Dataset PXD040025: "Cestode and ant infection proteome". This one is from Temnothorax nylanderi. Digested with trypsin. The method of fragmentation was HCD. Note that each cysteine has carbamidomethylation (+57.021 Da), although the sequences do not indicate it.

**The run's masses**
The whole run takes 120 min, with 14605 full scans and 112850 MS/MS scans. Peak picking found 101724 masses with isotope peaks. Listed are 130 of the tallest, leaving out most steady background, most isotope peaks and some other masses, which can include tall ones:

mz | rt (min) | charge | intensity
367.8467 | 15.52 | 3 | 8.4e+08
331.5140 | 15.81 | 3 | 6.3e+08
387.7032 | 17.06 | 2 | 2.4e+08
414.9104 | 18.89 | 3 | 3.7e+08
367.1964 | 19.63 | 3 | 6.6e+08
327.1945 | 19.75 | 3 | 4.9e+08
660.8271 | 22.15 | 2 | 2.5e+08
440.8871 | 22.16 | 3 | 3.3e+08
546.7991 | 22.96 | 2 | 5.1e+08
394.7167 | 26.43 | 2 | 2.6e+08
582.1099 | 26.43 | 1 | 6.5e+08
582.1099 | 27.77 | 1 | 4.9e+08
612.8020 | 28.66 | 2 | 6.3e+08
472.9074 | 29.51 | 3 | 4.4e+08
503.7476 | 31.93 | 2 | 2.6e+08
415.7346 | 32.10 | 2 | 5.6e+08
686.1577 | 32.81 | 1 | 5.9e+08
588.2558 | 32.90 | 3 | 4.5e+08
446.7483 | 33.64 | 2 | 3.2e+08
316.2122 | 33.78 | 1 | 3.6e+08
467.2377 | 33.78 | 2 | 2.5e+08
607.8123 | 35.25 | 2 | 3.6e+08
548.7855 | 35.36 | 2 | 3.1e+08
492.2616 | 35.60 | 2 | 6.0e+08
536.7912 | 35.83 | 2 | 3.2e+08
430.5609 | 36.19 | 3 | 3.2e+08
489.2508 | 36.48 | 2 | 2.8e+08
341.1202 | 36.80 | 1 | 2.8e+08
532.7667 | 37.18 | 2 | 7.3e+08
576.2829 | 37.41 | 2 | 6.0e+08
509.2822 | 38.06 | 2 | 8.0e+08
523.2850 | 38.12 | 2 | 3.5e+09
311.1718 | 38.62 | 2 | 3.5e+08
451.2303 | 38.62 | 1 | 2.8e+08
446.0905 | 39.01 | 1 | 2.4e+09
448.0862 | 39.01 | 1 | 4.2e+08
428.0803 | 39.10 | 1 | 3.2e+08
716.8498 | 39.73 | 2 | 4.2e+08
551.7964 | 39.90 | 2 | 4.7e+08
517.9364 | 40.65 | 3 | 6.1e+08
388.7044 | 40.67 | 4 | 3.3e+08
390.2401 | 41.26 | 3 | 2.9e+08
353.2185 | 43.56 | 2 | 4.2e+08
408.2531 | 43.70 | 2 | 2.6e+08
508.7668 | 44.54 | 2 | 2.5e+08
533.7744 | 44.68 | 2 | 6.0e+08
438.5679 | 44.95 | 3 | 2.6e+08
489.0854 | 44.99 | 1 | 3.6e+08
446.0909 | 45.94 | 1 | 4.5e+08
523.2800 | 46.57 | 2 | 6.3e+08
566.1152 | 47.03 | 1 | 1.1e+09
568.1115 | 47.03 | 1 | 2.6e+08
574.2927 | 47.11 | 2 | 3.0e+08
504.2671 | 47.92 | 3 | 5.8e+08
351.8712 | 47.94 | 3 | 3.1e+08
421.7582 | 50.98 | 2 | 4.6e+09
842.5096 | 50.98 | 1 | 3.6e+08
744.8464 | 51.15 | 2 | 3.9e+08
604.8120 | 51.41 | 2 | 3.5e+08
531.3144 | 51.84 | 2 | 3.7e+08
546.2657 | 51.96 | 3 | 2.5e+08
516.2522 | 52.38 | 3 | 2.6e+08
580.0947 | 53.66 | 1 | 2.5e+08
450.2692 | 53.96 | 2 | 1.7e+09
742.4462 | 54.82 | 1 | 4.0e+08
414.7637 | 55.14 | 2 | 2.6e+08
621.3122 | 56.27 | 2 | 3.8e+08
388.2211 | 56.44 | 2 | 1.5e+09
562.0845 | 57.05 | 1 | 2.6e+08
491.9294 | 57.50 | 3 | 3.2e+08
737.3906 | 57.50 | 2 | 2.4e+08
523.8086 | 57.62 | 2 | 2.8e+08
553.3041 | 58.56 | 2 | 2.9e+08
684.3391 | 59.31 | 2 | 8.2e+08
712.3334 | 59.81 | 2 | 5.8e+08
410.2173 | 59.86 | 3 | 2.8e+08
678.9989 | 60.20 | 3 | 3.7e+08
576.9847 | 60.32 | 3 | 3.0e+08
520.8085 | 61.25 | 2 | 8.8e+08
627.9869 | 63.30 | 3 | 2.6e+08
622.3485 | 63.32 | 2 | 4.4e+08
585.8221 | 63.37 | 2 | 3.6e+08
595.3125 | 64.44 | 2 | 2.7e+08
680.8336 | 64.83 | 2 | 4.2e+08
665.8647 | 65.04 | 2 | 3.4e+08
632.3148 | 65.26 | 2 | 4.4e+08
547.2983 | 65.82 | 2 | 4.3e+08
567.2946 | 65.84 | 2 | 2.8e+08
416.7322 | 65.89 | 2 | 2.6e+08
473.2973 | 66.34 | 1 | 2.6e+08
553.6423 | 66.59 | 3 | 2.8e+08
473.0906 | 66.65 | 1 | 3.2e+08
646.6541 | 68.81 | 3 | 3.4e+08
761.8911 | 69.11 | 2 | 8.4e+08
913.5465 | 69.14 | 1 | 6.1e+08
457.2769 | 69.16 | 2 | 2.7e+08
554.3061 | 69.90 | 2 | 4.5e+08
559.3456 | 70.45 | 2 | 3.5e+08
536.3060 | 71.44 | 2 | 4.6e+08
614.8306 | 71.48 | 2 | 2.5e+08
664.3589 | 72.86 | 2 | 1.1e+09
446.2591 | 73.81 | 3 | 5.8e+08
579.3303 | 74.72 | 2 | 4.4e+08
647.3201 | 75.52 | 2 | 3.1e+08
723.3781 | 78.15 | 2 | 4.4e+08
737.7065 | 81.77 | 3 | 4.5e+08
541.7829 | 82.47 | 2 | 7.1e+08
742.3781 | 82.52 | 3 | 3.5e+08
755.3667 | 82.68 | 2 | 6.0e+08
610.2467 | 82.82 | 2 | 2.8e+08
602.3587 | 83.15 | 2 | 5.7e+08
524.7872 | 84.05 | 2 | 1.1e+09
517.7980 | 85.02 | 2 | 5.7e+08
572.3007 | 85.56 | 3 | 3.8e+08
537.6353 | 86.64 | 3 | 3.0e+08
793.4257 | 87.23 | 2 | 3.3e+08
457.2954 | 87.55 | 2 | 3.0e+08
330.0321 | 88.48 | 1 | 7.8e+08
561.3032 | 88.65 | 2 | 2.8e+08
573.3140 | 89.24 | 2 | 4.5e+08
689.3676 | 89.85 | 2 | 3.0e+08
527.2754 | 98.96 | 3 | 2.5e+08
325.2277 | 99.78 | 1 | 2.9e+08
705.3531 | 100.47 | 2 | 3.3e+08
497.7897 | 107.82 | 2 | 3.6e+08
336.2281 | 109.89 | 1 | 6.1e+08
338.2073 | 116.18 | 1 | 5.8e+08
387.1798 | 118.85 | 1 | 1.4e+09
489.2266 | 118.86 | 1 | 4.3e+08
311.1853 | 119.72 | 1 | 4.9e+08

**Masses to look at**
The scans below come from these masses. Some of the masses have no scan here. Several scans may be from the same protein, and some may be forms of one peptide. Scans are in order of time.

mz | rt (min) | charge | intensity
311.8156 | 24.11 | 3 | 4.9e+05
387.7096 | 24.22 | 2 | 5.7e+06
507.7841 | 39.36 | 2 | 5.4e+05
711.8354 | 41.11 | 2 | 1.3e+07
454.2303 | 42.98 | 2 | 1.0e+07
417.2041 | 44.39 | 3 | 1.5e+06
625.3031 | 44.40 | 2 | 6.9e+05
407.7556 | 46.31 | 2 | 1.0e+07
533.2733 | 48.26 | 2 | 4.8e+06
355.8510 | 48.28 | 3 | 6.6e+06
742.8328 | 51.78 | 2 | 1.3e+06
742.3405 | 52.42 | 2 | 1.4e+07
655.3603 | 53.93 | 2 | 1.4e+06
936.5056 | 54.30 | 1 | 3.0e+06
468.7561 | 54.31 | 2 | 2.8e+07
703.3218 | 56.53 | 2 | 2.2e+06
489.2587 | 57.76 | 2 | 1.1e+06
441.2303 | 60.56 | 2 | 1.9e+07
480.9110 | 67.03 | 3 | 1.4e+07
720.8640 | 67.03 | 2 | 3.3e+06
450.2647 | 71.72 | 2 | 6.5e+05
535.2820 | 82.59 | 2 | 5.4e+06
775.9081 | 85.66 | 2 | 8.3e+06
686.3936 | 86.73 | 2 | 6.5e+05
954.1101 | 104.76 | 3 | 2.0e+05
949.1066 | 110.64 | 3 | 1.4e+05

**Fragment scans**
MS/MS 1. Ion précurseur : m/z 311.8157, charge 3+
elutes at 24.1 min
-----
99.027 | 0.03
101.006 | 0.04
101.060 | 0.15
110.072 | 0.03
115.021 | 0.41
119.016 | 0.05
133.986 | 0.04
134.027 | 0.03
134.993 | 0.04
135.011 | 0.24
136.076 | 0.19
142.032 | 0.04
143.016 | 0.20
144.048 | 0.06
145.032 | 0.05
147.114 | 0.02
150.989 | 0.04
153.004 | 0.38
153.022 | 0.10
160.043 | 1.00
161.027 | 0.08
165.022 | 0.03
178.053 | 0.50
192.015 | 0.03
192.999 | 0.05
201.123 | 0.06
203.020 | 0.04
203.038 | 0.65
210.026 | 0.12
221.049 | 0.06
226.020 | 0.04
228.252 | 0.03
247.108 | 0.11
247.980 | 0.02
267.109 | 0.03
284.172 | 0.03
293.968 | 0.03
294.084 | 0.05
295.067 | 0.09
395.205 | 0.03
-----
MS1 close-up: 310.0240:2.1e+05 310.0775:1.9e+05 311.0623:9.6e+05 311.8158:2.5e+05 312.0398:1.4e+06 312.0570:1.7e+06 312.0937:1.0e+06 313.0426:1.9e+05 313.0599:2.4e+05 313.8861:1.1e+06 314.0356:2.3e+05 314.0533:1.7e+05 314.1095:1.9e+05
Marked peaks:
  136.076 imm. Y
  284.172 y2
  395.205 y3-H2O
  110.072 imm. H
  147.114 y1
Peptide call: EYDLEHK
Certainty: 80%
Lower-ranked matches: something else, probability 20%
Source protein: Arylphorin subunit alpha (DBV15_08815, A0A4S2KEL9, Temnothorax longispinosus), if the peptide is right

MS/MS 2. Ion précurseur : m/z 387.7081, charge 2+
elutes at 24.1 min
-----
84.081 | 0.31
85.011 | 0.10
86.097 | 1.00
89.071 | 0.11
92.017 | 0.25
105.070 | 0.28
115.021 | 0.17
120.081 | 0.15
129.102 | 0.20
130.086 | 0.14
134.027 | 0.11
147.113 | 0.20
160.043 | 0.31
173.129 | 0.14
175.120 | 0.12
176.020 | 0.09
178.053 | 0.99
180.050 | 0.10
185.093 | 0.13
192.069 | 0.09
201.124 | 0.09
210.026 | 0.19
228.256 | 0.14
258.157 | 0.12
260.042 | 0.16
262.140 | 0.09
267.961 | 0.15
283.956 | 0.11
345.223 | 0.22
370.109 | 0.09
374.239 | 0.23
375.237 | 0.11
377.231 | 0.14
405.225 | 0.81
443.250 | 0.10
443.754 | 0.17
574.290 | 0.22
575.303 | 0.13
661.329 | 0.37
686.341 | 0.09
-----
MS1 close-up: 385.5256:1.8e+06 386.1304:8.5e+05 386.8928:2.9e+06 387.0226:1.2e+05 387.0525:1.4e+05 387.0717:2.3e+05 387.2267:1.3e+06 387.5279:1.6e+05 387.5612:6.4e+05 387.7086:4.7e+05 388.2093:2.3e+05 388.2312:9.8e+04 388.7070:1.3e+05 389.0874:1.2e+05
Marked peaks:
  86.097 imm. L/I
  661.329 y6
  345.223 y3
  173.129 a2
  175.120 y1
  201.124 b2
Peptide call: LSNDIGR
Certainty: 70%
Lower-ranked matches: something else, probability 30%
Source protein: Arylphorin subunit alpha (DBV15_08815, A0A4S2KEL9, Temnothorax longispinosus), if the peptide is right

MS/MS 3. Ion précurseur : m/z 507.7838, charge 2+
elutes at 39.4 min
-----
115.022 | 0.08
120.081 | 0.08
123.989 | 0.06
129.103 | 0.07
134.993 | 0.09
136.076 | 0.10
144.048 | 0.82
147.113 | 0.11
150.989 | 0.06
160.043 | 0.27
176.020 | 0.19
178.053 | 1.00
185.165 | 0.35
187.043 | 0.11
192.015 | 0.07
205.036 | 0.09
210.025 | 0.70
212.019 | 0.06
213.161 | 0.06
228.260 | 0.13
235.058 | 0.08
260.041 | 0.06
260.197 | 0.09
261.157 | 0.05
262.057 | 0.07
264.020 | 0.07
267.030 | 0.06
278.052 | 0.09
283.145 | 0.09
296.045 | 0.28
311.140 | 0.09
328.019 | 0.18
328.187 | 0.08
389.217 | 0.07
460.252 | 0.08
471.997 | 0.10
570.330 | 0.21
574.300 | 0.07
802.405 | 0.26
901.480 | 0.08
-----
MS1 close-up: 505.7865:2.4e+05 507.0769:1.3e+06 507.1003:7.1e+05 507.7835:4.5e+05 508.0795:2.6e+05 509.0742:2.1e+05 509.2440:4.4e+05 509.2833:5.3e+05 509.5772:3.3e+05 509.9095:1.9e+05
Marked peaks:
  185.165 a2
  802.405 y8
  147.113 y1
  328.187 b3
  460.252 y5
  901.480 y9
  574.300 y6
  129.103 y1-H2O
  389.217 y4
  213.161 b2
  261.157 y2
Peptide call: IVDLNAGANK
Certainty: 99%
Lower-ranked matches: -
Source protein: Arylphorin subunit alpha (DBV15_08815, A0A4S2KEL9, Temnothorax longispinosus)

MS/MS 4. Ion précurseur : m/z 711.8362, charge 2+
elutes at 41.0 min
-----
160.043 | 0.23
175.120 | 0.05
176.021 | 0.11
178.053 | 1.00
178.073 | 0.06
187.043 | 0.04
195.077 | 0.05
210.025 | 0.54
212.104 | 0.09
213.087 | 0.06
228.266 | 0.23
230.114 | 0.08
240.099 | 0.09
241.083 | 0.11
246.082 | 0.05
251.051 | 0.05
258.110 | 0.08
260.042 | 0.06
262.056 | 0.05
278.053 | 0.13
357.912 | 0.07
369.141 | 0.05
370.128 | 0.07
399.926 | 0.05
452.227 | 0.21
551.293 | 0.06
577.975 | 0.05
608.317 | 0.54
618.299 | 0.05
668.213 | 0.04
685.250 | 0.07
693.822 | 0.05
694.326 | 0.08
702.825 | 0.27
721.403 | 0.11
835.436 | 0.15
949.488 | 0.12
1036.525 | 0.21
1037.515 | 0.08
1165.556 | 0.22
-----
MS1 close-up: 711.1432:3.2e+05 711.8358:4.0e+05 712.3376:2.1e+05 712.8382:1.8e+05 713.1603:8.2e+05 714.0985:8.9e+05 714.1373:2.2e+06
Marked peaks:
  608.317 y6
  702.825 parent-H2O++
  1165.556 y11
  452.227 y4
  1036.525 y10
  835.436 y8
  949.488 y9
  721.403 y7
  241.083 b2-NH3
  240.099 b2-H2O
  230.114 a2
  258.110 b2
  685.250 b6-NH3
  370.128 b3-NH3
  551.293 y5
  175.120 y1
  369.141 b3-H2O
Peptide call: QEESNNIGVGGYR
Certainty: 99%
Lower-ranked matches: -
Source protein: Endocuticle structural glycoprotein SgAbd-5-like (LOC112460517, A0A6J1QF70, Temnothorax curvispinosus)

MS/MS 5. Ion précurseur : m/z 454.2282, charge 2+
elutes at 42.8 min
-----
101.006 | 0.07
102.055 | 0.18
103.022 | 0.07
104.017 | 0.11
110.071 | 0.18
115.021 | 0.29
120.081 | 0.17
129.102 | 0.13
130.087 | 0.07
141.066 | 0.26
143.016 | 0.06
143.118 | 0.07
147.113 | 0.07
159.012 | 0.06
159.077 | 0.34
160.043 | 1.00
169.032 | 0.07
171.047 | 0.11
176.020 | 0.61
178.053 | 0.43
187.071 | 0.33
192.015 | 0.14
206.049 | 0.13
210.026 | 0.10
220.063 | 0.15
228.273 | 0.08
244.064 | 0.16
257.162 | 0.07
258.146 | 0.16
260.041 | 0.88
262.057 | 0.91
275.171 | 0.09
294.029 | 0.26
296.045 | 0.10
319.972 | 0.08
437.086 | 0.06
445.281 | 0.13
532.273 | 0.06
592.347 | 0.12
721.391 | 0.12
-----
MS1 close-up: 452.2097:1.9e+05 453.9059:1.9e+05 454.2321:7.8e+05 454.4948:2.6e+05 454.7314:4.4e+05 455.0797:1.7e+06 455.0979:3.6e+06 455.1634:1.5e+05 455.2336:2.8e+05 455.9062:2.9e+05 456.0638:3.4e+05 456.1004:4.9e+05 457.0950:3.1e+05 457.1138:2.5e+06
Marked peaks:
  159.077 a2
  187.071 b2
  102.055 imm. E
  120.081 imm. F
  258.146 y2-NH3
  129.102 y1-H2O
  445.281 y4
  721.391 y6
  592.347 y5
  275.171 y2
  257.162 y2-H2O
  130.087 y1-NH3
  147.113 y1
Peptide call: GEEFGLQK
Certainty: 90%
Lower-ranked matches: -
Source protein: Arylphorin subunit alpha (DBV15_08815, A0A4S2KEL9, Temnothorax longispinosus)

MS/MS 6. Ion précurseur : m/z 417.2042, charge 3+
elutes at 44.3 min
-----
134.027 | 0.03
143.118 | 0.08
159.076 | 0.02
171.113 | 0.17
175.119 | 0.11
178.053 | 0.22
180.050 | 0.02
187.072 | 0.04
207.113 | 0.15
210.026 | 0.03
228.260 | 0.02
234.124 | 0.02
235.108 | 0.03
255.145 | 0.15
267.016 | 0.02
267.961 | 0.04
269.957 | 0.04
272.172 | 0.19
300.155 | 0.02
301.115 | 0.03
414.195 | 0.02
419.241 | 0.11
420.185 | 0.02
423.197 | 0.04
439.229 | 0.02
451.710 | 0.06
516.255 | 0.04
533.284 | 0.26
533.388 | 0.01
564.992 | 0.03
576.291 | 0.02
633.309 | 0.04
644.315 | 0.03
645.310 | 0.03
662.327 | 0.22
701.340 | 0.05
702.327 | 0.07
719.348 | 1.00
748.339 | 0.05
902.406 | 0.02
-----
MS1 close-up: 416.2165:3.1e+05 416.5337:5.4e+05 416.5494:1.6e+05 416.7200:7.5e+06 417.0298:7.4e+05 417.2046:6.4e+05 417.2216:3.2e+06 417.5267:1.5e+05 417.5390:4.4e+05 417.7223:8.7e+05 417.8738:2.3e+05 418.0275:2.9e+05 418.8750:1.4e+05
Marked peaks:
  207.113 a2
  175.119 y1
  451.710 y8++
  748.339 y6
  633.309 y5
  423.197 y7++
  235.108 b2
  439.229 y3
  902.406 y8
  576.291 y4
  414.195 y7-H2O++
Peptide call: SFIGPDGHTYR
Certainty: 90%
Lower-ranked matches: -
Source protein: Endocuticle structural glycoprotein SgAbd-5-like (LOC112460517, A0A6J1QF70, Temnothorax curvispinosus)

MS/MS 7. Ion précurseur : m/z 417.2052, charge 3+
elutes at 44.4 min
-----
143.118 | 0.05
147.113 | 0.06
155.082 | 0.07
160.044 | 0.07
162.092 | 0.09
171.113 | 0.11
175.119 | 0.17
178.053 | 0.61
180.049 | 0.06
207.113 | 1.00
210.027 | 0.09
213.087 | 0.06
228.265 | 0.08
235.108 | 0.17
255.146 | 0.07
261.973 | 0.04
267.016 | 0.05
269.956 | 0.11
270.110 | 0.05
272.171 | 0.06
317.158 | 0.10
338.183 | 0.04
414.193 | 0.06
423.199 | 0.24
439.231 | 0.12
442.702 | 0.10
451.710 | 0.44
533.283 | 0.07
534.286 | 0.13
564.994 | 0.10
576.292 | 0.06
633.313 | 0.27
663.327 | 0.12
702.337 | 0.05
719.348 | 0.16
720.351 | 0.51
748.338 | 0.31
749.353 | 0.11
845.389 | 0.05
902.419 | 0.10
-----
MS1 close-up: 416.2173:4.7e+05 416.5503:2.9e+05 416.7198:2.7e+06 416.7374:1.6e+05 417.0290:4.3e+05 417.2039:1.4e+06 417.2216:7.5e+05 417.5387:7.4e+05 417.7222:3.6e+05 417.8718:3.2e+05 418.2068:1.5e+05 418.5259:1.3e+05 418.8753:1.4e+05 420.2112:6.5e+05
Same precursor as scan 6 and at about the same time. Recurring here: that scan's y1, y3, y4, y5, y6, y7++, y8 and y8++.
Marked peaks:
  207.113 a2
  451.710 y8++
  748.338 y6
  633.313 y5
  423.199 y7++
  235.108 b2
  175.119 y1
  439.231 y3
  171.113 internal IG
  442.702 y8-H2O++
  902.419 y8
  317.158 y5++
  155.082 internal GP
  414.193 y7-H2O++
  576.292 y4
  213.087 internal PD
  845.389 y7
  270.110 internal GPD
  143.118 internal IG-CO
  338.183 y2
Peptide call: SFIGPDGHTYR
Certainty: 99%
Lower-ranked matches: -
Source protein: Endocuticle structural glycoprotein SgAbd-5-like (LOC112460517, A0A6J1QF70, Temnothorax curvispinosus)

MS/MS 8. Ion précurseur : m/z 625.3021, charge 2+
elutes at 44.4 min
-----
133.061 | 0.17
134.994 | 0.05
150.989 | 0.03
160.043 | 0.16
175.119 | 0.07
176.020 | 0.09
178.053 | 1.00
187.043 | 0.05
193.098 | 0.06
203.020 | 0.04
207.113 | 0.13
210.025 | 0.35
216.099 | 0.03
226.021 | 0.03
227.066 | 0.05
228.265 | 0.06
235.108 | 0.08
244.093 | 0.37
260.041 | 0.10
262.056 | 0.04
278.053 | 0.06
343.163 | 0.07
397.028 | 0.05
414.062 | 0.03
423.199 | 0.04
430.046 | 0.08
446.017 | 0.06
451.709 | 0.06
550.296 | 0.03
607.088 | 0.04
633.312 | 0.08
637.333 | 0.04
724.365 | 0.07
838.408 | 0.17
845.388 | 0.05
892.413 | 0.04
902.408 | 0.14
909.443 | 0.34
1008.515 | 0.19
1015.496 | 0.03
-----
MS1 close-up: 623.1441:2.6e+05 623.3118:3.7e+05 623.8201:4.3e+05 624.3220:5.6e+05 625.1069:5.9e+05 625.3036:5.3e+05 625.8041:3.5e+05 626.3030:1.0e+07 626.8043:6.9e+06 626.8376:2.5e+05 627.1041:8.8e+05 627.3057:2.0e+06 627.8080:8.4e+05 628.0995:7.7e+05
Same neutral mass as scan 6, in a different charge state and at about the same time. Shared peaks include scan 6's b2, y1, y5, y7++, y8 and y8++.
Marked peaks:
  902.408 y8
  207.113 a2
  633.312 y5
  235.108 b2
  175.119 y1
  451.709 y8++
  845.388 y7
  423.199 y7++
  1015.496 y9
Peptide call: SFIGPDGHTYR
Certainty: 90%
Lower-ranked matches: -
Source protein: Endocuticle structural glycoprotein SgAbd-5-like (LOC112460517, A0A6J1QF70, Temnothorax curvispinosus)

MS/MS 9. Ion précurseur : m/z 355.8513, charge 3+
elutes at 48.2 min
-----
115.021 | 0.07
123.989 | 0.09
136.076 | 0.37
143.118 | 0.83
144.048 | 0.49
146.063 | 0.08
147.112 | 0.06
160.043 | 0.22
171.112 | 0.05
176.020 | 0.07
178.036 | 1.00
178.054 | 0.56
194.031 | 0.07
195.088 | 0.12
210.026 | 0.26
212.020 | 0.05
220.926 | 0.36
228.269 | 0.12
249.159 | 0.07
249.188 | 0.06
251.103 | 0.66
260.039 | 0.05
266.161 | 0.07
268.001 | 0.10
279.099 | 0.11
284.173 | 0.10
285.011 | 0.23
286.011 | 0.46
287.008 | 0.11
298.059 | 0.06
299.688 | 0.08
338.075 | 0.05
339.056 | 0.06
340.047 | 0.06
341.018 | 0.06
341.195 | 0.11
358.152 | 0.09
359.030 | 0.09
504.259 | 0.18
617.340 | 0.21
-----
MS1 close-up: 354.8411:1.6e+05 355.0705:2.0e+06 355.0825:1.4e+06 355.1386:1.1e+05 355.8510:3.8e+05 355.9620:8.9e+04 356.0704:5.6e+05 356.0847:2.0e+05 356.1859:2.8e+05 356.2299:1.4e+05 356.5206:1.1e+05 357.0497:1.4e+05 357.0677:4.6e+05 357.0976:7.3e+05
Marked peaks:
  143.118 a2
  136.076 imm. Y
  617.340 y5
  504.259 y4
  341.195 y3
  284.173 y2
  358.152 internal YGH
  266.161 y2-H2O
  147.112 y1
  171.112 b2
Peptide call: GIDYLYGHK
Certainty: 99%
Lower-ranked matches: -
Source protein: Arylphorin subunit alpha (DBV15_08815, A0A4S2KEL9, Temnothorax longispinosus)

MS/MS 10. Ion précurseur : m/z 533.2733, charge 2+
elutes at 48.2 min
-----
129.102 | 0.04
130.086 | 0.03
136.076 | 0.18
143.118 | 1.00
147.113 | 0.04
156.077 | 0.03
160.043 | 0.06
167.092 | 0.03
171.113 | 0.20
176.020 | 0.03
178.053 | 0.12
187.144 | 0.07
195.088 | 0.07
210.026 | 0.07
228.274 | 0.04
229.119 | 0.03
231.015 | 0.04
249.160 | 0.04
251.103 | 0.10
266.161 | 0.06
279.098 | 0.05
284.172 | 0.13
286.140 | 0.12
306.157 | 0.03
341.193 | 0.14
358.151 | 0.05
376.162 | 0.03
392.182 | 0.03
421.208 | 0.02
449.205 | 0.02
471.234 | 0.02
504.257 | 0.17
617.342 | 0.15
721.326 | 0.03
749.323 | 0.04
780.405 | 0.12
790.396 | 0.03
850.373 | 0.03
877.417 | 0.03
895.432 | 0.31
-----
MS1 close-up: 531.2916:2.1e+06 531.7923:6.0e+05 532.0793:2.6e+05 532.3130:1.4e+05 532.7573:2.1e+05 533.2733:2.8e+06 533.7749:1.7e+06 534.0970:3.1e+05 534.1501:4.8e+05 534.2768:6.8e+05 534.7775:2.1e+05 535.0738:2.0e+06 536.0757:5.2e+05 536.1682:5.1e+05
Same neutral mass as scan 9, in a different charge state and at about the same time. Shared peaks include that scan's b2, y1, y2, y3, y4 and y5.
Marked peaks:
  143.118 a2
  895.432 y7
  171.113 b2
  136.076 imm. Y
  504.257 y4
  617.342 y5
  341.193 y3
  284.172 y2
  780.405 y6
  286.140 b3
  251.103 internal DY-CO
  195.088 internal GH
  266.161 y2-H2O
  279.098 internal DY
  358.151 internal YGH
  147.113 y1
  129.102 y1-H2O
  877.417 y7-H2O
  167.092 internal GH-CO
  392.182 internal IDY
  229.119 internal ID
  130.086 y1-NH3
  471.234 internal LYGH
  421.208 a4
  449.205 b4
Peptide call: GIDYLYGHK
Certainty: 99%
Lower-ranked matches: -
Source protein: Arylphorin subunit alpha (DBV15_08815, A0A4S2KEL9, Temnothorax longispinosus)

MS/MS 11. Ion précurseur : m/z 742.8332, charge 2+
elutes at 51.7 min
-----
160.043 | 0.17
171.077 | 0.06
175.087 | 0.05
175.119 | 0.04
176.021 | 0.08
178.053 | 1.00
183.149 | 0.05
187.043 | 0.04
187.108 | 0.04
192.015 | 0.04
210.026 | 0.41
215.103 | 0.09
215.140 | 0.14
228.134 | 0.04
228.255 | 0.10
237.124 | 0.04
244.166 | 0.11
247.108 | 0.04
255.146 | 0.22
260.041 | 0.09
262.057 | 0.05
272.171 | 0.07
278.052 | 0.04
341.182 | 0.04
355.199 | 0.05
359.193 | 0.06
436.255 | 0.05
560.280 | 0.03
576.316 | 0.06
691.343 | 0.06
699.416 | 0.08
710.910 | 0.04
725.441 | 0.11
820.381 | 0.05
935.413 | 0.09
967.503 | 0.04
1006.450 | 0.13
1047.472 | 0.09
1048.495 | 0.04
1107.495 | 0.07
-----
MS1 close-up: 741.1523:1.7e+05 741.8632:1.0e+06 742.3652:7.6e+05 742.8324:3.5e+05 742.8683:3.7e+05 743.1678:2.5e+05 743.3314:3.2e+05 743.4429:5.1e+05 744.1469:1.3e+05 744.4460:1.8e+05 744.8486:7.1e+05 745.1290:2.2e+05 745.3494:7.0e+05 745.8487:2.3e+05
Marked peaks:
  1006.450 y9
  244.166 y2
  935.413 y8
  215.103 b2
  1107.495 y10
  576.316 y5
  691.343 y6
  355.199 y3-NH3
  820.381 y7
  187.108 a2
Peptide call: VDYTADEN(deam)GFQPK
Certainty: 99%
Lower-ranked matches: -
Source protein: Endocuticle structural glycoprotein SgAbd-5-like (LOC112460517, A0A6J1QF70, Temnothorax curvispinosus)

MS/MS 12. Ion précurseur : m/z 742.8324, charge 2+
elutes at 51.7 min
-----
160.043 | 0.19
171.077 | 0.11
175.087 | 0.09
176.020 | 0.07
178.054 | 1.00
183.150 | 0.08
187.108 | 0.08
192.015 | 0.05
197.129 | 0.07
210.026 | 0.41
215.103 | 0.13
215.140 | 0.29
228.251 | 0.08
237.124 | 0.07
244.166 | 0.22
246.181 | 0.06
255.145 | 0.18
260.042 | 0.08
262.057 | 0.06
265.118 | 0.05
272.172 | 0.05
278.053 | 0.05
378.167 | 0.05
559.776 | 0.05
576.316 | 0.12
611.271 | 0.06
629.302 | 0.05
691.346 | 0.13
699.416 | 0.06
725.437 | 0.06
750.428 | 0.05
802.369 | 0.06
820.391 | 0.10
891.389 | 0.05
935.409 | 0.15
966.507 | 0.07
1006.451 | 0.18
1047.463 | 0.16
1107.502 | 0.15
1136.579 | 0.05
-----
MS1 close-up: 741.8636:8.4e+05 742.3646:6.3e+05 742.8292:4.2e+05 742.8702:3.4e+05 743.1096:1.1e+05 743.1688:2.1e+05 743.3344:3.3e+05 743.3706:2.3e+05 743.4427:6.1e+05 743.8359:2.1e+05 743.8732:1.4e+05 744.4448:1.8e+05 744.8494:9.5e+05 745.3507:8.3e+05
Same precursor as scan 11 and at about the same time. Recurring here: scan 11's b2, y2, y5, y6, y7, y8, y9 and y10.
Marked peaks:
  244.166 y2
  1006.451 y9
  935.409 y8
  1107.502 y10
  691.346 y6
  215.103 b2
  576.316 y5
  820.391 y7
  187.108 a2
  802.369 y7-H2O
  378.167 b3
Peptide call: VDYTADEN(deam)GFQPK
Certainty: 98%
Lower-ranked matches: -
Source protein: Endocuticle structural glycoprotein SgAbd-5-like (LOC112460517, A0A6J1QF70, Temnothorax curvispinosus)

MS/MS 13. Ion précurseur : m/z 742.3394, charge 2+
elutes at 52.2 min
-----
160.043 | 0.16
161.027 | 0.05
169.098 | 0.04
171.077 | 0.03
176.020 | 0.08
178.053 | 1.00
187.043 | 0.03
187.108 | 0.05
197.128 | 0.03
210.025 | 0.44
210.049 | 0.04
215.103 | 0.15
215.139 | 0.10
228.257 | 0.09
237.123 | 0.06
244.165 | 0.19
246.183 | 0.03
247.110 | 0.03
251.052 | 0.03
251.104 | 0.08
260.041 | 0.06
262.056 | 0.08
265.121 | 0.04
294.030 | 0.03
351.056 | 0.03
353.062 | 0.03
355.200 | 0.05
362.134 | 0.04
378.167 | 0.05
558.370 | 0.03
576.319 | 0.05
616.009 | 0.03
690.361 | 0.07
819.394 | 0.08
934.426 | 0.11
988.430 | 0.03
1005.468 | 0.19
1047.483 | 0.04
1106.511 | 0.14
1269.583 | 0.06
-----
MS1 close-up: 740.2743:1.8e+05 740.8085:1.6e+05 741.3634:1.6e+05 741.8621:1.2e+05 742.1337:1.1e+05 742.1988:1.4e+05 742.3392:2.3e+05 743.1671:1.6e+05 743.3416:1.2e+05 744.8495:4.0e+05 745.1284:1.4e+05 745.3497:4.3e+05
Relative to scan 12, this peptide measures about 0.99 Da lighter. Shared peaks include scan 12's b2, b3, y2 and y5. Moved by the same mass: scan 12's y6 to 690.361, y7 to 819.394, y8 to 934.426, y9 to 1005.468, y10 to 1106.511.
Marked peaks:
  1005.468 y9
  244.165 y2
  215.103 b2
  1106.511 y10
  934.426 y8
  819.394 y7
  690.361 y6
  1269.583 y11
  355.200 y3-NH3
  378.167 b3
  576.319 y5
  187.108 a2
  988.430 y9-NH3
Peptide call: VDYTADENGFQPK
Certainty: 99%
Lower-ranked matches: -
Source protein: Endocuticle structural glycoprotein SgAbd-5-like (LOC112460517, A0A6J1QF70, Temnothorax curvispinosus)

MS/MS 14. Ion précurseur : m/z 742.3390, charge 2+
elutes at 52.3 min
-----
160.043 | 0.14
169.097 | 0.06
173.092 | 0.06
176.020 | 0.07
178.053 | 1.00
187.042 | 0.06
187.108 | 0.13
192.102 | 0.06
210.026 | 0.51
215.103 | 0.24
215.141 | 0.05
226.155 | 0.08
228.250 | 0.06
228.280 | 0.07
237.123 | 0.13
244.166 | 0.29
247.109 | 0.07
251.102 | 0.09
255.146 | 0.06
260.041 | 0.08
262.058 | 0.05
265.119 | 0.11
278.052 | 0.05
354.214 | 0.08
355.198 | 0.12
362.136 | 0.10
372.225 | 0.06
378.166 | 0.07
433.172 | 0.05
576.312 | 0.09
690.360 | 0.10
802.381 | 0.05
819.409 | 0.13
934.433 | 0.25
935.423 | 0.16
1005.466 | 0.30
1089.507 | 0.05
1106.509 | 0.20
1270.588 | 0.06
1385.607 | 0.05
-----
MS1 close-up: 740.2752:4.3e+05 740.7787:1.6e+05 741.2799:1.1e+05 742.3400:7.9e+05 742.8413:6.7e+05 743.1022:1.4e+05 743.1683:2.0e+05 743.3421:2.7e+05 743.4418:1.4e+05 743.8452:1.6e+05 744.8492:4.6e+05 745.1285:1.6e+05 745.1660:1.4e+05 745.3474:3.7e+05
The same precursor as scan 13 and at about the same time. Recurring here: scan 13's b3, y2, y5, y6, y7, y8, y9 and y10.
Marked peaks:
  1005.466 y9
  244.166 y2
  934.433 y8
  215.103 b2
  1106.509 y10
  187.108 a2
  819.409 y7
  355.198 y3-NH3
  690.360 y6
  576.312 y5
  354.214 y3-H2O
  226.155 y2-H2O
  378.166 b3
  372.225 y3
  802.381 y7-NH3
Peptide call: VDYTADENGFQPK
Certainty: 99%
Lower-ranked matches: -
Source protein: Endocuticle structural glycoprotein SgAbd-5-like (LOC112460517, A0A6J1QF70, Temnothorax curvispinosus)

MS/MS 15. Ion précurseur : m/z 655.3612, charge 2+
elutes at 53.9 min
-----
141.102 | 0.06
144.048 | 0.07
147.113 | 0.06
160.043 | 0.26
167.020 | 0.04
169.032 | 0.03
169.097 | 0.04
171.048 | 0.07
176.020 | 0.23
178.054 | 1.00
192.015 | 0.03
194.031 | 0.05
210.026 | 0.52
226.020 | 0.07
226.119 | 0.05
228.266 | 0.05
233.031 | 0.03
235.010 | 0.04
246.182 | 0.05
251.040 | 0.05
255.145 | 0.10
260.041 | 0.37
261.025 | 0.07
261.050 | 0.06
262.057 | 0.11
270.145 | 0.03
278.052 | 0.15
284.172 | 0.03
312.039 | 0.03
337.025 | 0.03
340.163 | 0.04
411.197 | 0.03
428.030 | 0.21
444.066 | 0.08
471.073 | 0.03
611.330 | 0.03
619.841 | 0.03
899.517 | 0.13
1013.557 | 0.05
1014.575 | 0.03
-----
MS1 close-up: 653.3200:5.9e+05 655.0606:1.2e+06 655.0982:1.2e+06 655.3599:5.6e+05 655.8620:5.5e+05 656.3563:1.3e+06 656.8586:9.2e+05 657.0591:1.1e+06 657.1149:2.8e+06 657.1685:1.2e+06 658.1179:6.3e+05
Marked peaks:
  899.517 y8
  147.113 y1
  141.102 a2
  246.182 y2
  1013.557 y9
  169.097 b2
  611.330 y11-NH3++
  619.841 y11++
  411.197 b4
Peptide call: APQNPNDITIVK
Certainty: 80%
Lower-ranked matches: something else, probability 20%
Source protein: Endocuticle structural glycoprotein SgAbd-5-like (LOC112460517, A0A6J1QF70, Temnothorax curvispinosus), if the peptide is right

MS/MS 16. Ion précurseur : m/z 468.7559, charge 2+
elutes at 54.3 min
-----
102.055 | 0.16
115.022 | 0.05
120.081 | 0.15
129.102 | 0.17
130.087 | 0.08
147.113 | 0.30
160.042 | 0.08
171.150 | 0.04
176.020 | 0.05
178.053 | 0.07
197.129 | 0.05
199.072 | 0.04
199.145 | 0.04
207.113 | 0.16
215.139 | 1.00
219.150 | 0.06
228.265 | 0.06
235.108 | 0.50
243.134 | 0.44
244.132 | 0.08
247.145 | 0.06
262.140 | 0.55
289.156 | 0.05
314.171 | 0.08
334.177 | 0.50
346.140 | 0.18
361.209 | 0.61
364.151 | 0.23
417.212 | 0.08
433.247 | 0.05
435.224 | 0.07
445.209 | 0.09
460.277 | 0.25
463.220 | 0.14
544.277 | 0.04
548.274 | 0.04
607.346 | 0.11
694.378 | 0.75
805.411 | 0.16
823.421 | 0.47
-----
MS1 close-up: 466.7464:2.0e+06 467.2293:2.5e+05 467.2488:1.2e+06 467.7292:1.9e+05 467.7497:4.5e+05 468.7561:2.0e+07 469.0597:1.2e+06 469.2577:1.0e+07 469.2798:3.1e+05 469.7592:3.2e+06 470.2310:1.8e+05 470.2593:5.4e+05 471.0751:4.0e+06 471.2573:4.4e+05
Marked peaks:
  215.139 a2
  694.378 y6
  361.209 y3
  262.140 y2
  334.177 internal SFV
  235.108 internal SF
  823.421 y7
  243.134 b2
  147.113 y1
  460.277 y4
  364.151 internal ESF
  346.140 internal ESF-H2O
  129.102 y1-H2O
  207.113 internal SF-CO
  102.055 imm. E
  805.411 y7-H2O
  120.081 imm. F
  463.220 internal ESFV
  607.346 y5
  130.087 y1-NH3
  314.171 internal VVD
  244.132 y2-H2O
  247.145 internal FV
  219.150 internal FV-CO
  433.247 internal SFVV
  199.145 internal VV
  171.150 internal VV-CO
Peptide call: IESFVVDK
Certainty: 99%
Lower-ranked matches: -
Source protein: Arylphorin subunit alpha (DBV15_08815, A0A4S2KEL9, Temnothorax longispinosus)

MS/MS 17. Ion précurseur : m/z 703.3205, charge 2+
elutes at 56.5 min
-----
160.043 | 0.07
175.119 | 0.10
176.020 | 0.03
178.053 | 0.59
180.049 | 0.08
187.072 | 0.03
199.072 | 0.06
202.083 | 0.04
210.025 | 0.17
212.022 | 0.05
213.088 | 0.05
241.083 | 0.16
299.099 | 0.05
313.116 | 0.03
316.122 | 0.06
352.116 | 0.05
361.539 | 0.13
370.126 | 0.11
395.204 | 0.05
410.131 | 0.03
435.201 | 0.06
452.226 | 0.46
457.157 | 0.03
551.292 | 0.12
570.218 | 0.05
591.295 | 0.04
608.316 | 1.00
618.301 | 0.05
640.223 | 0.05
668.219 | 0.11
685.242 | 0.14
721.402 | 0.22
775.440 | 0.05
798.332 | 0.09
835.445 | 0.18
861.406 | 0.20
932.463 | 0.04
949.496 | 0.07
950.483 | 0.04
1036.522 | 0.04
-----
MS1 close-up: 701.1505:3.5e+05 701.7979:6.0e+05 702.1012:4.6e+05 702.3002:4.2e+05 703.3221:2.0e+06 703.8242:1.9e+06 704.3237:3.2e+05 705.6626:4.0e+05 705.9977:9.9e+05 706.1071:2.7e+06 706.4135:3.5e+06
Compared with scan 4, this peptide measures about 17.03 Da lighter. Shared peaks include that scan's y1, y4, y5, y6, y7, y8, y9 and y10. Shifted by that mass: that scan's b2 to 241.083.
Marked peaks:
  608.316 y6
  452.226 y4
  721.402 y7
  835.445 y8
  241.083 b2
  685.242 b6
  551.292 y5
  668.219 b6-NH3
  370.126 b3
  175.119 y1
  798.332 b7
  949.496 y9
  435.201 y4-NH3
  395.204 y3
  213.088 a2
  352.116 b3-H2O
  202.083 internal SN
  591.295 y6-NH3
  932.463 y9-NH3
  1036.522 y10
  457.157 b4
Peptide call: (pyro)-QEESNNIGVGGYR
Certainty: 99%
Lower-ranked matches: -
Source protein: Endocuticle structural glycoprotein SgAbd-5-like (LOC112460517, A0A6J1QF70, Temnothorax curvispinosus)

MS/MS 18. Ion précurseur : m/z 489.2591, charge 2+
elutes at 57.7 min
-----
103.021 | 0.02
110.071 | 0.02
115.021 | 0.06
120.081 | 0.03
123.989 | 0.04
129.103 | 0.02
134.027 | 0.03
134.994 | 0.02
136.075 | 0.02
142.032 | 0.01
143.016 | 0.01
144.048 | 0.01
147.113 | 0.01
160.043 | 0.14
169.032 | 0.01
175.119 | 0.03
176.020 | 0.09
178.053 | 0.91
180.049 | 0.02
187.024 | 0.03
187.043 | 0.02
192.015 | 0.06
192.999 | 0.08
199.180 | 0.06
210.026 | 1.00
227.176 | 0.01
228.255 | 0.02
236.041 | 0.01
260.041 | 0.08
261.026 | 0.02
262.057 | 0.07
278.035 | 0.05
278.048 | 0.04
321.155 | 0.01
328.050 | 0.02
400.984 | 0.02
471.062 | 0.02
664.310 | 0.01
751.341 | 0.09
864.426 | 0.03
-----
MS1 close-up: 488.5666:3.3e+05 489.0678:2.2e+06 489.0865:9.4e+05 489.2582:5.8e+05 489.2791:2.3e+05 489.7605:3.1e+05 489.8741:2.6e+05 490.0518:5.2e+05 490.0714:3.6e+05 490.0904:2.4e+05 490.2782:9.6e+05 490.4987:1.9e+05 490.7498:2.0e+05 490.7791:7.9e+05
Marked peaks:
  751.341 y5
  199.180 a2
  175.119 y1
  864.426 y6
  136.075 imm. Y
  321.155 y2-NH3
  227.176 b2
  664.310 y4
Peptide call: ILSYYYR
Certainty: 65%
Lower-ranked matches: something else, probability 35%
Source protein: Arylphorin subunit alpha (DBV15_08815, A0A4S2KEL9, Temnothorax longispinosus), if the peptide is right

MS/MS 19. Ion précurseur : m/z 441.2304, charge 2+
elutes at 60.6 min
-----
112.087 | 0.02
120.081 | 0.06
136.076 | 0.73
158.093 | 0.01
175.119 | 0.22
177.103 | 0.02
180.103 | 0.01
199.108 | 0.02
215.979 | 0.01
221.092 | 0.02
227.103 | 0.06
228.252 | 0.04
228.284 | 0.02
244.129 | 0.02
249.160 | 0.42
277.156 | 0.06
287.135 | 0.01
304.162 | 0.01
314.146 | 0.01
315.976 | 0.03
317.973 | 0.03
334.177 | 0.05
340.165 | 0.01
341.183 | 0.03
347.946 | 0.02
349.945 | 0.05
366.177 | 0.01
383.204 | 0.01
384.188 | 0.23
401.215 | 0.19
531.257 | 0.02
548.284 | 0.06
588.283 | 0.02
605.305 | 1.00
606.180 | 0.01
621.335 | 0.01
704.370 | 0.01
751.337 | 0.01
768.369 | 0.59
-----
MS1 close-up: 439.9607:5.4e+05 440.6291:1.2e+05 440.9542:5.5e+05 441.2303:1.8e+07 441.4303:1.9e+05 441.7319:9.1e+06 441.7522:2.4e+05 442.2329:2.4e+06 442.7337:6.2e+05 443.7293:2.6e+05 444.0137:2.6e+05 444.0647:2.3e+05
Marked peaks:
  605.305 y5
  136.076 imm. Y
  768.369 y6
  249.160 a2
  384.188 y3-NH3
  175.119 y1
  401.215 y3
  548.284 y4
  277.156 b2
  120.081 imm. F
  227.103 internal PE
  334.177 b3
  588.283 y5-NH3
  221.092 internal YG
  199.108 internal PE-CO
  531.257 y4-NH3
  112.087 imm. R-NH3
  287.135 y2-NH3
  751.337 y6-NH3
  158.093 y1-NH3
  304.162 y2
  383.204 y3-H2O
Peptide call: IYGFPER
Certainty: 99%
Lower-ranked matches: -
Source protein: Arylphorin subunit alpha (DBV15_08815, A0A4S2KEL9, Temnothorax longispinosus)

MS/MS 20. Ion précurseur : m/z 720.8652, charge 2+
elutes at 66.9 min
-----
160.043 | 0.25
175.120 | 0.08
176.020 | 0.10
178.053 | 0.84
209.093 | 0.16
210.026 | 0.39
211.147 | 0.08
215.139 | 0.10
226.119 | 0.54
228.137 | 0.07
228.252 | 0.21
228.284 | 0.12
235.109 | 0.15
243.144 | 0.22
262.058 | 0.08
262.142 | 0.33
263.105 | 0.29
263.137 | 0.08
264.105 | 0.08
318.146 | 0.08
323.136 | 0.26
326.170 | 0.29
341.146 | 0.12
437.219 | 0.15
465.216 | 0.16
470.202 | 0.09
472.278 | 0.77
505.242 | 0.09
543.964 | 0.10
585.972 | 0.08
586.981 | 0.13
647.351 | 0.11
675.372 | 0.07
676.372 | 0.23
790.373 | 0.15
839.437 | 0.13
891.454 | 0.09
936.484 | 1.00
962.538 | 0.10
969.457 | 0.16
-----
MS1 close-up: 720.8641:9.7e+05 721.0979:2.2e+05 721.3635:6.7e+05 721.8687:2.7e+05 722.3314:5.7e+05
Marked peaks:
  936.484 y8
  472.278 y4
  262.142 y2
  263.105 b2
  676.372 y6
  969.457 b8
  465.216 internal PYGF
  235.109 a2
  839.437 y7
  505.242 b4
  318.146 internal PYG
Peptide call: FDNKPYGFPLDK
Certainty: 99%
Lower-ranked matches: -
Source protein: Arylphorin subunit alpha (DBV15_08815, A0A4S2KEL9, Temnothorax longispinosus)

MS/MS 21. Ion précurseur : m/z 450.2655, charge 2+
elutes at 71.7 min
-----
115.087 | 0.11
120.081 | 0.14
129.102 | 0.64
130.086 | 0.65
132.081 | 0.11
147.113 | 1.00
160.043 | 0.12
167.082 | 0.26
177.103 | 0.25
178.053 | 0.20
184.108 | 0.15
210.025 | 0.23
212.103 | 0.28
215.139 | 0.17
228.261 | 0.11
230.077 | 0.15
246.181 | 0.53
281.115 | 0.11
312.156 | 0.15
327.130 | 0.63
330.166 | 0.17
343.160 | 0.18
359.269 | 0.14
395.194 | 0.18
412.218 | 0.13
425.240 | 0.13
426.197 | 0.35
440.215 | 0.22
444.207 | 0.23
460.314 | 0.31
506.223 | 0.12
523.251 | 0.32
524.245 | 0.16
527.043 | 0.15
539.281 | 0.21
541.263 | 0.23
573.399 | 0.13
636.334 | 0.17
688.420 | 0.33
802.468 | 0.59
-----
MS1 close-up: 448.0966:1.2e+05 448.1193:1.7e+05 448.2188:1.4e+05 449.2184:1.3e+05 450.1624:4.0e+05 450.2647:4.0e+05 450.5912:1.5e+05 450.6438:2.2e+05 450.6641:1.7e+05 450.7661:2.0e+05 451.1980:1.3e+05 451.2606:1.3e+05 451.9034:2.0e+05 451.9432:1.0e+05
Marked peaks:
  147.113 y1
  130.086 y1-NH3
  129.102 y1-H2O
  327.130 b3
  802.468 y7
  246.181 y2
  688.420 y6
  523.251 b5-H2O
  460.314 y4
  212.103 b2
  444.207 internal NDIT
  541.263 b5
  440.215 b4
  343.160 internal NDI
  215.139 internal IT
  636.334 b6-H2O
  330.166 internal DIT
  184.108 a2
  230.077 internal ND
  312.156 internal DIT-H2O
  359.269 y3
  412.218 a4
  573.399 y5
Peptide call: PNDITIVK
Certainty: 99%
Lower-ranked matches: -
Source protein: Endocuticle structural glycoprotein SgAbd-5-like (LOC112460517, A0A6J1QF70, Temnothorax curvispinosus)

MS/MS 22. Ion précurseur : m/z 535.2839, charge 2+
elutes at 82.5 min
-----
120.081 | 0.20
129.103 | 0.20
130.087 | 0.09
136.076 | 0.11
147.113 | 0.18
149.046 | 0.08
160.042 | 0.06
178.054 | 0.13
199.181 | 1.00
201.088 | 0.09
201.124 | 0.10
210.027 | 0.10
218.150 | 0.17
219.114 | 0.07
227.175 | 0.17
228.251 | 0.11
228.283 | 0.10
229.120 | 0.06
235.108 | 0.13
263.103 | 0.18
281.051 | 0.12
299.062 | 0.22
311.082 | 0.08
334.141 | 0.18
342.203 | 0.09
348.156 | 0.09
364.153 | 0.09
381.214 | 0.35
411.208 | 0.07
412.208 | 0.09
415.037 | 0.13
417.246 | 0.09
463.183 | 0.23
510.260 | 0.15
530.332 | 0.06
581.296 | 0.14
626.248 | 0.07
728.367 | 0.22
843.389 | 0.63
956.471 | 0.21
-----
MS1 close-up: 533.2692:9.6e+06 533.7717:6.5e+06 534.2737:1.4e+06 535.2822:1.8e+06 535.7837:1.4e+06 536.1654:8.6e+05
Marked peaks:
  199.181 a2
  843.389 y7
  381.214 y3
  463.183 internal DFAE
  728.367 y6
  956.471 y8
  120.081 imm. F
  129.103 y1-H2O
  334.141 internal DFA
  147.113 y1
  263.103 internal DF
  227.175 b2
  218.150 y2
  510.260 y4
  581.296 y5
  235.108 internal YA
  136.076 imm. Y
  201.124 y2-NH3
  348.156 internal FAE
  130.087 y1-NH3
  201.088 internal AE
  364.153 internal AEY
  342.203 b3
  219.114 internal FA
  229.120 internal LD
Peptide call: LLDFAEYAK
Certainty: 99%
Lower-ranked matches: -
Source protein: Arylphorin subunit alpha (DBV15_08815, A0A4S2KEL9, Temnothorax longispinosus)

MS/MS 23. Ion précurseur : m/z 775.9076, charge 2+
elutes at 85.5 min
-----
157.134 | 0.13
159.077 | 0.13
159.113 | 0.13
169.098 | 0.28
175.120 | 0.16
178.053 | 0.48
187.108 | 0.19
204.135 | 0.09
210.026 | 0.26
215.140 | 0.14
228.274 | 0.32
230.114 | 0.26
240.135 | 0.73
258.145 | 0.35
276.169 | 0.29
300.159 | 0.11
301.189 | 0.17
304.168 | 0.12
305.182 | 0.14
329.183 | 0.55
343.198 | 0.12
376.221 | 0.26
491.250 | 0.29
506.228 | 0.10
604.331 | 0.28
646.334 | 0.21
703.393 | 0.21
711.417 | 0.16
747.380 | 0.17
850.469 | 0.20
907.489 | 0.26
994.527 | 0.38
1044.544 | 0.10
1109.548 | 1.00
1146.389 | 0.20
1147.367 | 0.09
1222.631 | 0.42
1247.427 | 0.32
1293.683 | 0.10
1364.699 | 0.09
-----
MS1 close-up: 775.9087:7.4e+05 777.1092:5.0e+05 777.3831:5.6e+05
Marked peaks:
  1109.548 y11
  240.135 b3-H2O
  329.183 b4
  1222.631 y12
  994.527 y10
  258.145 b3
  491.250 y5
  604.331 y6
  169.098 b2-H2O
  907.489 y9
  230.114 internal SAA
  376.221 y4
  703.393 y7
  850.469 y8
  187.108 b2
  301.189 a4
  305.182 y3
  159.113 a2
  159.077 internal SA
  304.168 internal GFV
  343.198 internal SAAI
  300.159 internal AID
  1293.683 y13
  204.135 y2
  1364.699 y14
Peptide call: VSAAIDSGFVLDATGK
Certainty: 99%
Lower-ranked matches: -
Source protein: Arylphorin subunit alpha (DBV15_08815, A0A4S2KEL9, Temnothorax longispinosus)

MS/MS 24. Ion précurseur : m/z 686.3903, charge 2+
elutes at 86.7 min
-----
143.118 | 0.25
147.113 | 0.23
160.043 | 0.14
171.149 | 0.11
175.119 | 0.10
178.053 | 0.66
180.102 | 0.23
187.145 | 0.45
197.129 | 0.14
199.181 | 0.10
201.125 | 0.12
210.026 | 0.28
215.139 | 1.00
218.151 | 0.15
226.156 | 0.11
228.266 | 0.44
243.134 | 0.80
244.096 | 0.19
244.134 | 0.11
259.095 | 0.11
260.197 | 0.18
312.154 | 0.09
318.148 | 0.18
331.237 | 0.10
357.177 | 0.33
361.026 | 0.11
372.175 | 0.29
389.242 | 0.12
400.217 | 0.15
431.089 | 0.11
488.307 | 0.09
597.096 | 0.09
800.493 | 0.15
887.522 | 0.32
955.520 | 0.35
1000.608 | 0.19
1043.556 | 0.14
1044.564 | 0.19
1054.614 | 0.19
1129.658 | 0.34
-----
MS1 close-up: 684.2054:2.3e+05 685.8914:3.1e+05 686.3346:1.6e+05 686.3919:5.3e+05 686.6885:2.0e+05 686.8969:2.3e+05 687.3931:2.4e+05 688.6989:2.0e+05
Marked peaks:
  215.139 a2
  243.134 b2
  1129.658 y10
  887.522 y8
  372.175 b3
  147.113 y1
  1000.608 y9
  260.197 y2
  800.493 y7
  400.217 internal LSAQ
  389.242 y3
  488.307 y4
Peptide call: IEELSAQLVELK
Certainty: 99%
Lower-ranked matches: -
Source protein: Microtubule-associated protein RP/EB family member 1 isoform X4 (LOC112458395, A0A6J1Q7W9, Temnothorax curvispinosus)

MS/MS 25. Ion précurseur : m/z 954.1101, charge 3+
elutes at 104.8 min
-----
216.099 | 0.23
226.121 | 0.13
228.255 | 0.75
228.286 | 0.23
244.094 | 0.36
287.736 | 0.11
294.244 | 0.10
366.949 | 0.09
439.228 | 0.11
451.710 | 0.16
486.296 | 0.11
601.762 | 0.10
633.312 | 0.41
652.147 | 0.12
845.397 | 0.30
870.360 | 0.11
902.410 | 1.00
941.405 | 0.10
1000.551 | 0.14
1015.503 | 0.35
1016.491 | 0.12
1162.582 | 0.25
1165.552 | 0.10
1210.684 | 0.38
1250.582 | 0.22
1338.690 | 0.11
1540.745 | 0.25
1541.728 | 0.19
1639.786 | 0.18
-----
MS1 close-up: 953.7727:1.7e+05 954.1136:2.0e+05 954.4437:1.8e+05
Marked peaks:
  902.410 y8
  633.312 y5
  244.094 b2
  1015.503 y9
  845.397 y7
  1540.745 y14
  1162.582 y10
  216.099 a2
  1639.786 y15
  451.710 y8++
  439.228 y3
  870.360 b8-NH3
Peptide call: NEGTENEIM(ox)SVVGSFSFIGPDGHTYR selected as M+1
Certainty: 80%
Lower-ranked matches: NEGTEN(deam)EIM(ox)SVVGSFSFIGPDGHTYR, probability 10%
Deamidation and a 13C precursor both add about 1 Da.
Source protein: Endocuticle structural glycoprotein SgAbd-5-like (LOC112460517, A0A6J1QF70, Temnothorax curvispinosus)

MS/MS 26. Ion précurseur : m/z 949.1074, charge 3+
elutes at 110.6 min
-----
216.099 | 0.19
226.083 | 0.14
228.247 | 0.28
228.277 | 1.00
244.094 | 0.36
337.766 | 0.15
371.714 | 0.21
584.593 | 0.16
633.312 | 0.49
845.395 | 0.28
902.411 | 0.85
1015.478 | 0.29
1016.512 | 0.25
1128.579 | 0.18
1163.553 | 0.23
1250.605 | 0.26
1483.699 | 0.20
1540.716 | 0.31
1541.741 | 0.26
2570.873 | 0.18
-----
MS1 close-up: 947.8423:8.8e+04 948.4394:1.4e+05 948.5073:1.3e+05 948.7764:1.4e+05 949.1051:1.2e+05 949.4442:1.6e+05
Marked peaks:
  902.411 y8
  633.312 y5
  244.094 b2
  1540.716 y14
  845.395 y7
  1483.699 y13
  216.099 a2
  226.083 b2-H2O
Peptide call: NEGTENEIMSVVGSFSFIGPDGHTYR selected as M+2
Certainty: 90%
Lower-ranked matches: -
Source protein: Endocuticle structural glycoprotein SgAbd-5-like (LOC112460517, A0A6J1QF70, Temnothorax curvispinosus)

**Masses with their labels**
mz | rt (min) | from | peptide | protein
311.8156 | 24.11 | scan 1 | EYDLEHK (uncertain) | Arylphorin subunit alpha (A0A4S2KEL9), if the peptide is right
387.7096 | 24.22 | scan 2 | LSNDIGR (uncertain) | Arylphorin subunit alpha (A0A4S2KEL9), if the peptide is right
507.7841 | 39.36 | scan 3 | IVDLNAGANK | Arylphorin subunit alpha (A0A4S2KEL9)
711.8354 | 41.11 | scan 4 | QEESNNIGVGGYR | Endocuticle structural glycoprotein SgAbd-5-like (A0A6J1QF70)
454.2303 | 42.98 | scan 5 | GEEFGLQK | Arylphorin subunit alpha (A0A4S2KEL9)
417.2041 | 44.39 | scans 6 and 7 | SFIGPDGHTYR | Endocuticle structural glycoprotein SgAbd-5-like (A0A6J1QF70)
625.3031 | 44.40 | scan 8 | SFIGPDGHTYR | Endocuticle structural glycoprotein SgAbd-5-like (A0A6J1QF70)
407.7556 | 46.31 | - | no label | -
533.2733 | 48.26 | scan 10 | GIDYLYGHK | Arylphorin subunit alpha (A0A4S2KEL9)
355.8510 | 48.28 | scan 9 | GIDYLYGHK | Arylphorin subunit alpha (A0A4S2KEL9)
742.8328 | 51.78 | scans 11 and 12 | VDYTADEN(deam)GFQPK | Endocuticle structural glycoprotein SgAbd-5-like (A0A6J1QF70)
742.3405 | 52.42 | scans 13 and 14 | VDYTADENGFQPK | Endocuticle structural glycoprotein SgAbd-5-like (A0A6J1QF70)
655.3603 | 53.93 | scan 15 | APQNPNDITIVK (uncertain) | Endocuticle structural glycoprotein SgAbd-5-like (A0A6J1QF70), if the peptide is right
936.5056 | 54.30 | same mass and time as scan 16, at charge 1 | IESFVVDK | Arylphorin subunit alpha (A0A4S2KEL9)
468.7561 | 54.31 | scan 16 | IESFVVDK | Arylphorin subunit alpha (A0A4S2KEL9)
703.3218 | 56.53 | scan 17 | (pyro)-QEESNNIGVGGYR | Endocuticle structural glycoprotein SgAbd-5-like (A0A6J1QF70)
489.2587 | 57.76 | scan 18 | ILSYYYR (uncertain) | Arylphorin subunit alpha (A0A4S2KEL9), if the peptide is right
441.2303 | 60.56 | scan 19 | IYGFPER | Arylphorin subunit alpha (A0A4S2KEL9)
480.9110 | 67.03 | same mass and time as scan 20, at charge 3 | FDNKPYGFPLDK | Arylphorin subunit alpha (A0A4S2KEL9)
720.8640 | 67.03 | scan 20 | FDNKPYGFPLDK | Arylphorin subunit alpha (A0A4S2KEL9)
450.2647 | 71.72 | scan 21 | PNDITIVK | Endocuticle structural glycoprotein SgAbd-5-like (A0A6J1QF70)
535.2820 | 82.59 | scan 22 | LLDFAEYAK | Arylphorin subunit alpha (A0A4S2KEL9)
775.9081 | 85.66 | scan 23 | VSAAIDSGFVLDATGK | Arylphorin subunit alpha (A0A4S2KEL9)
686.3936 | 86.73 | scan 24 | IEELSAQLVELK | Microtubule-associated protein RP/EB family member 1 isoform X4 (A0A6J1Q7W9)
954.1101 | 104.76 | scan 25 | NEGTENEIM(ox)SVVGSFSFIGPDGHTYR selected as M+1 (uncertain) | Endocuticle structural glycoprotein SgAbd-5-like (A0A6J1QF70)
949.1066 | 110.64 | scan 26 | NEGTENEIMSVVGSFSFIGPDGHTYR selected as M+2 | Endocuticle structural glycoprotein SgAbd-5-like (A0A6J1QF70)

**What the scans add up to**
- Scans 3, 5, 9, 10, 16, 19, 20, 22 and 23: 8 peptides of Arylphorin subunit alpha (DBV15_08815, A0A4S2KEL9, Temnothorax longispinosus). These scans cover residues 1634-1641, 1644-1652, 1722-1737, 1839-1846, 1917-1925, 1934-1943, 1984-1990 and 2029-2040 of its 2626 residues. Scans 1, 2 and 18 may belong here too.
- Scans 4, 6, 7, 8, 11, 12, 13, 14, 17, 21, 25 and 26: 5 peptides of Endocuticle structural glycoprotein SgAbd-5-like (LOC112460517, A0A6J1QF70, Temnothorax curvispinosus). These scans cover residues 21-41 and 60-98 of its 104 residues. Scan 15 may belong here too.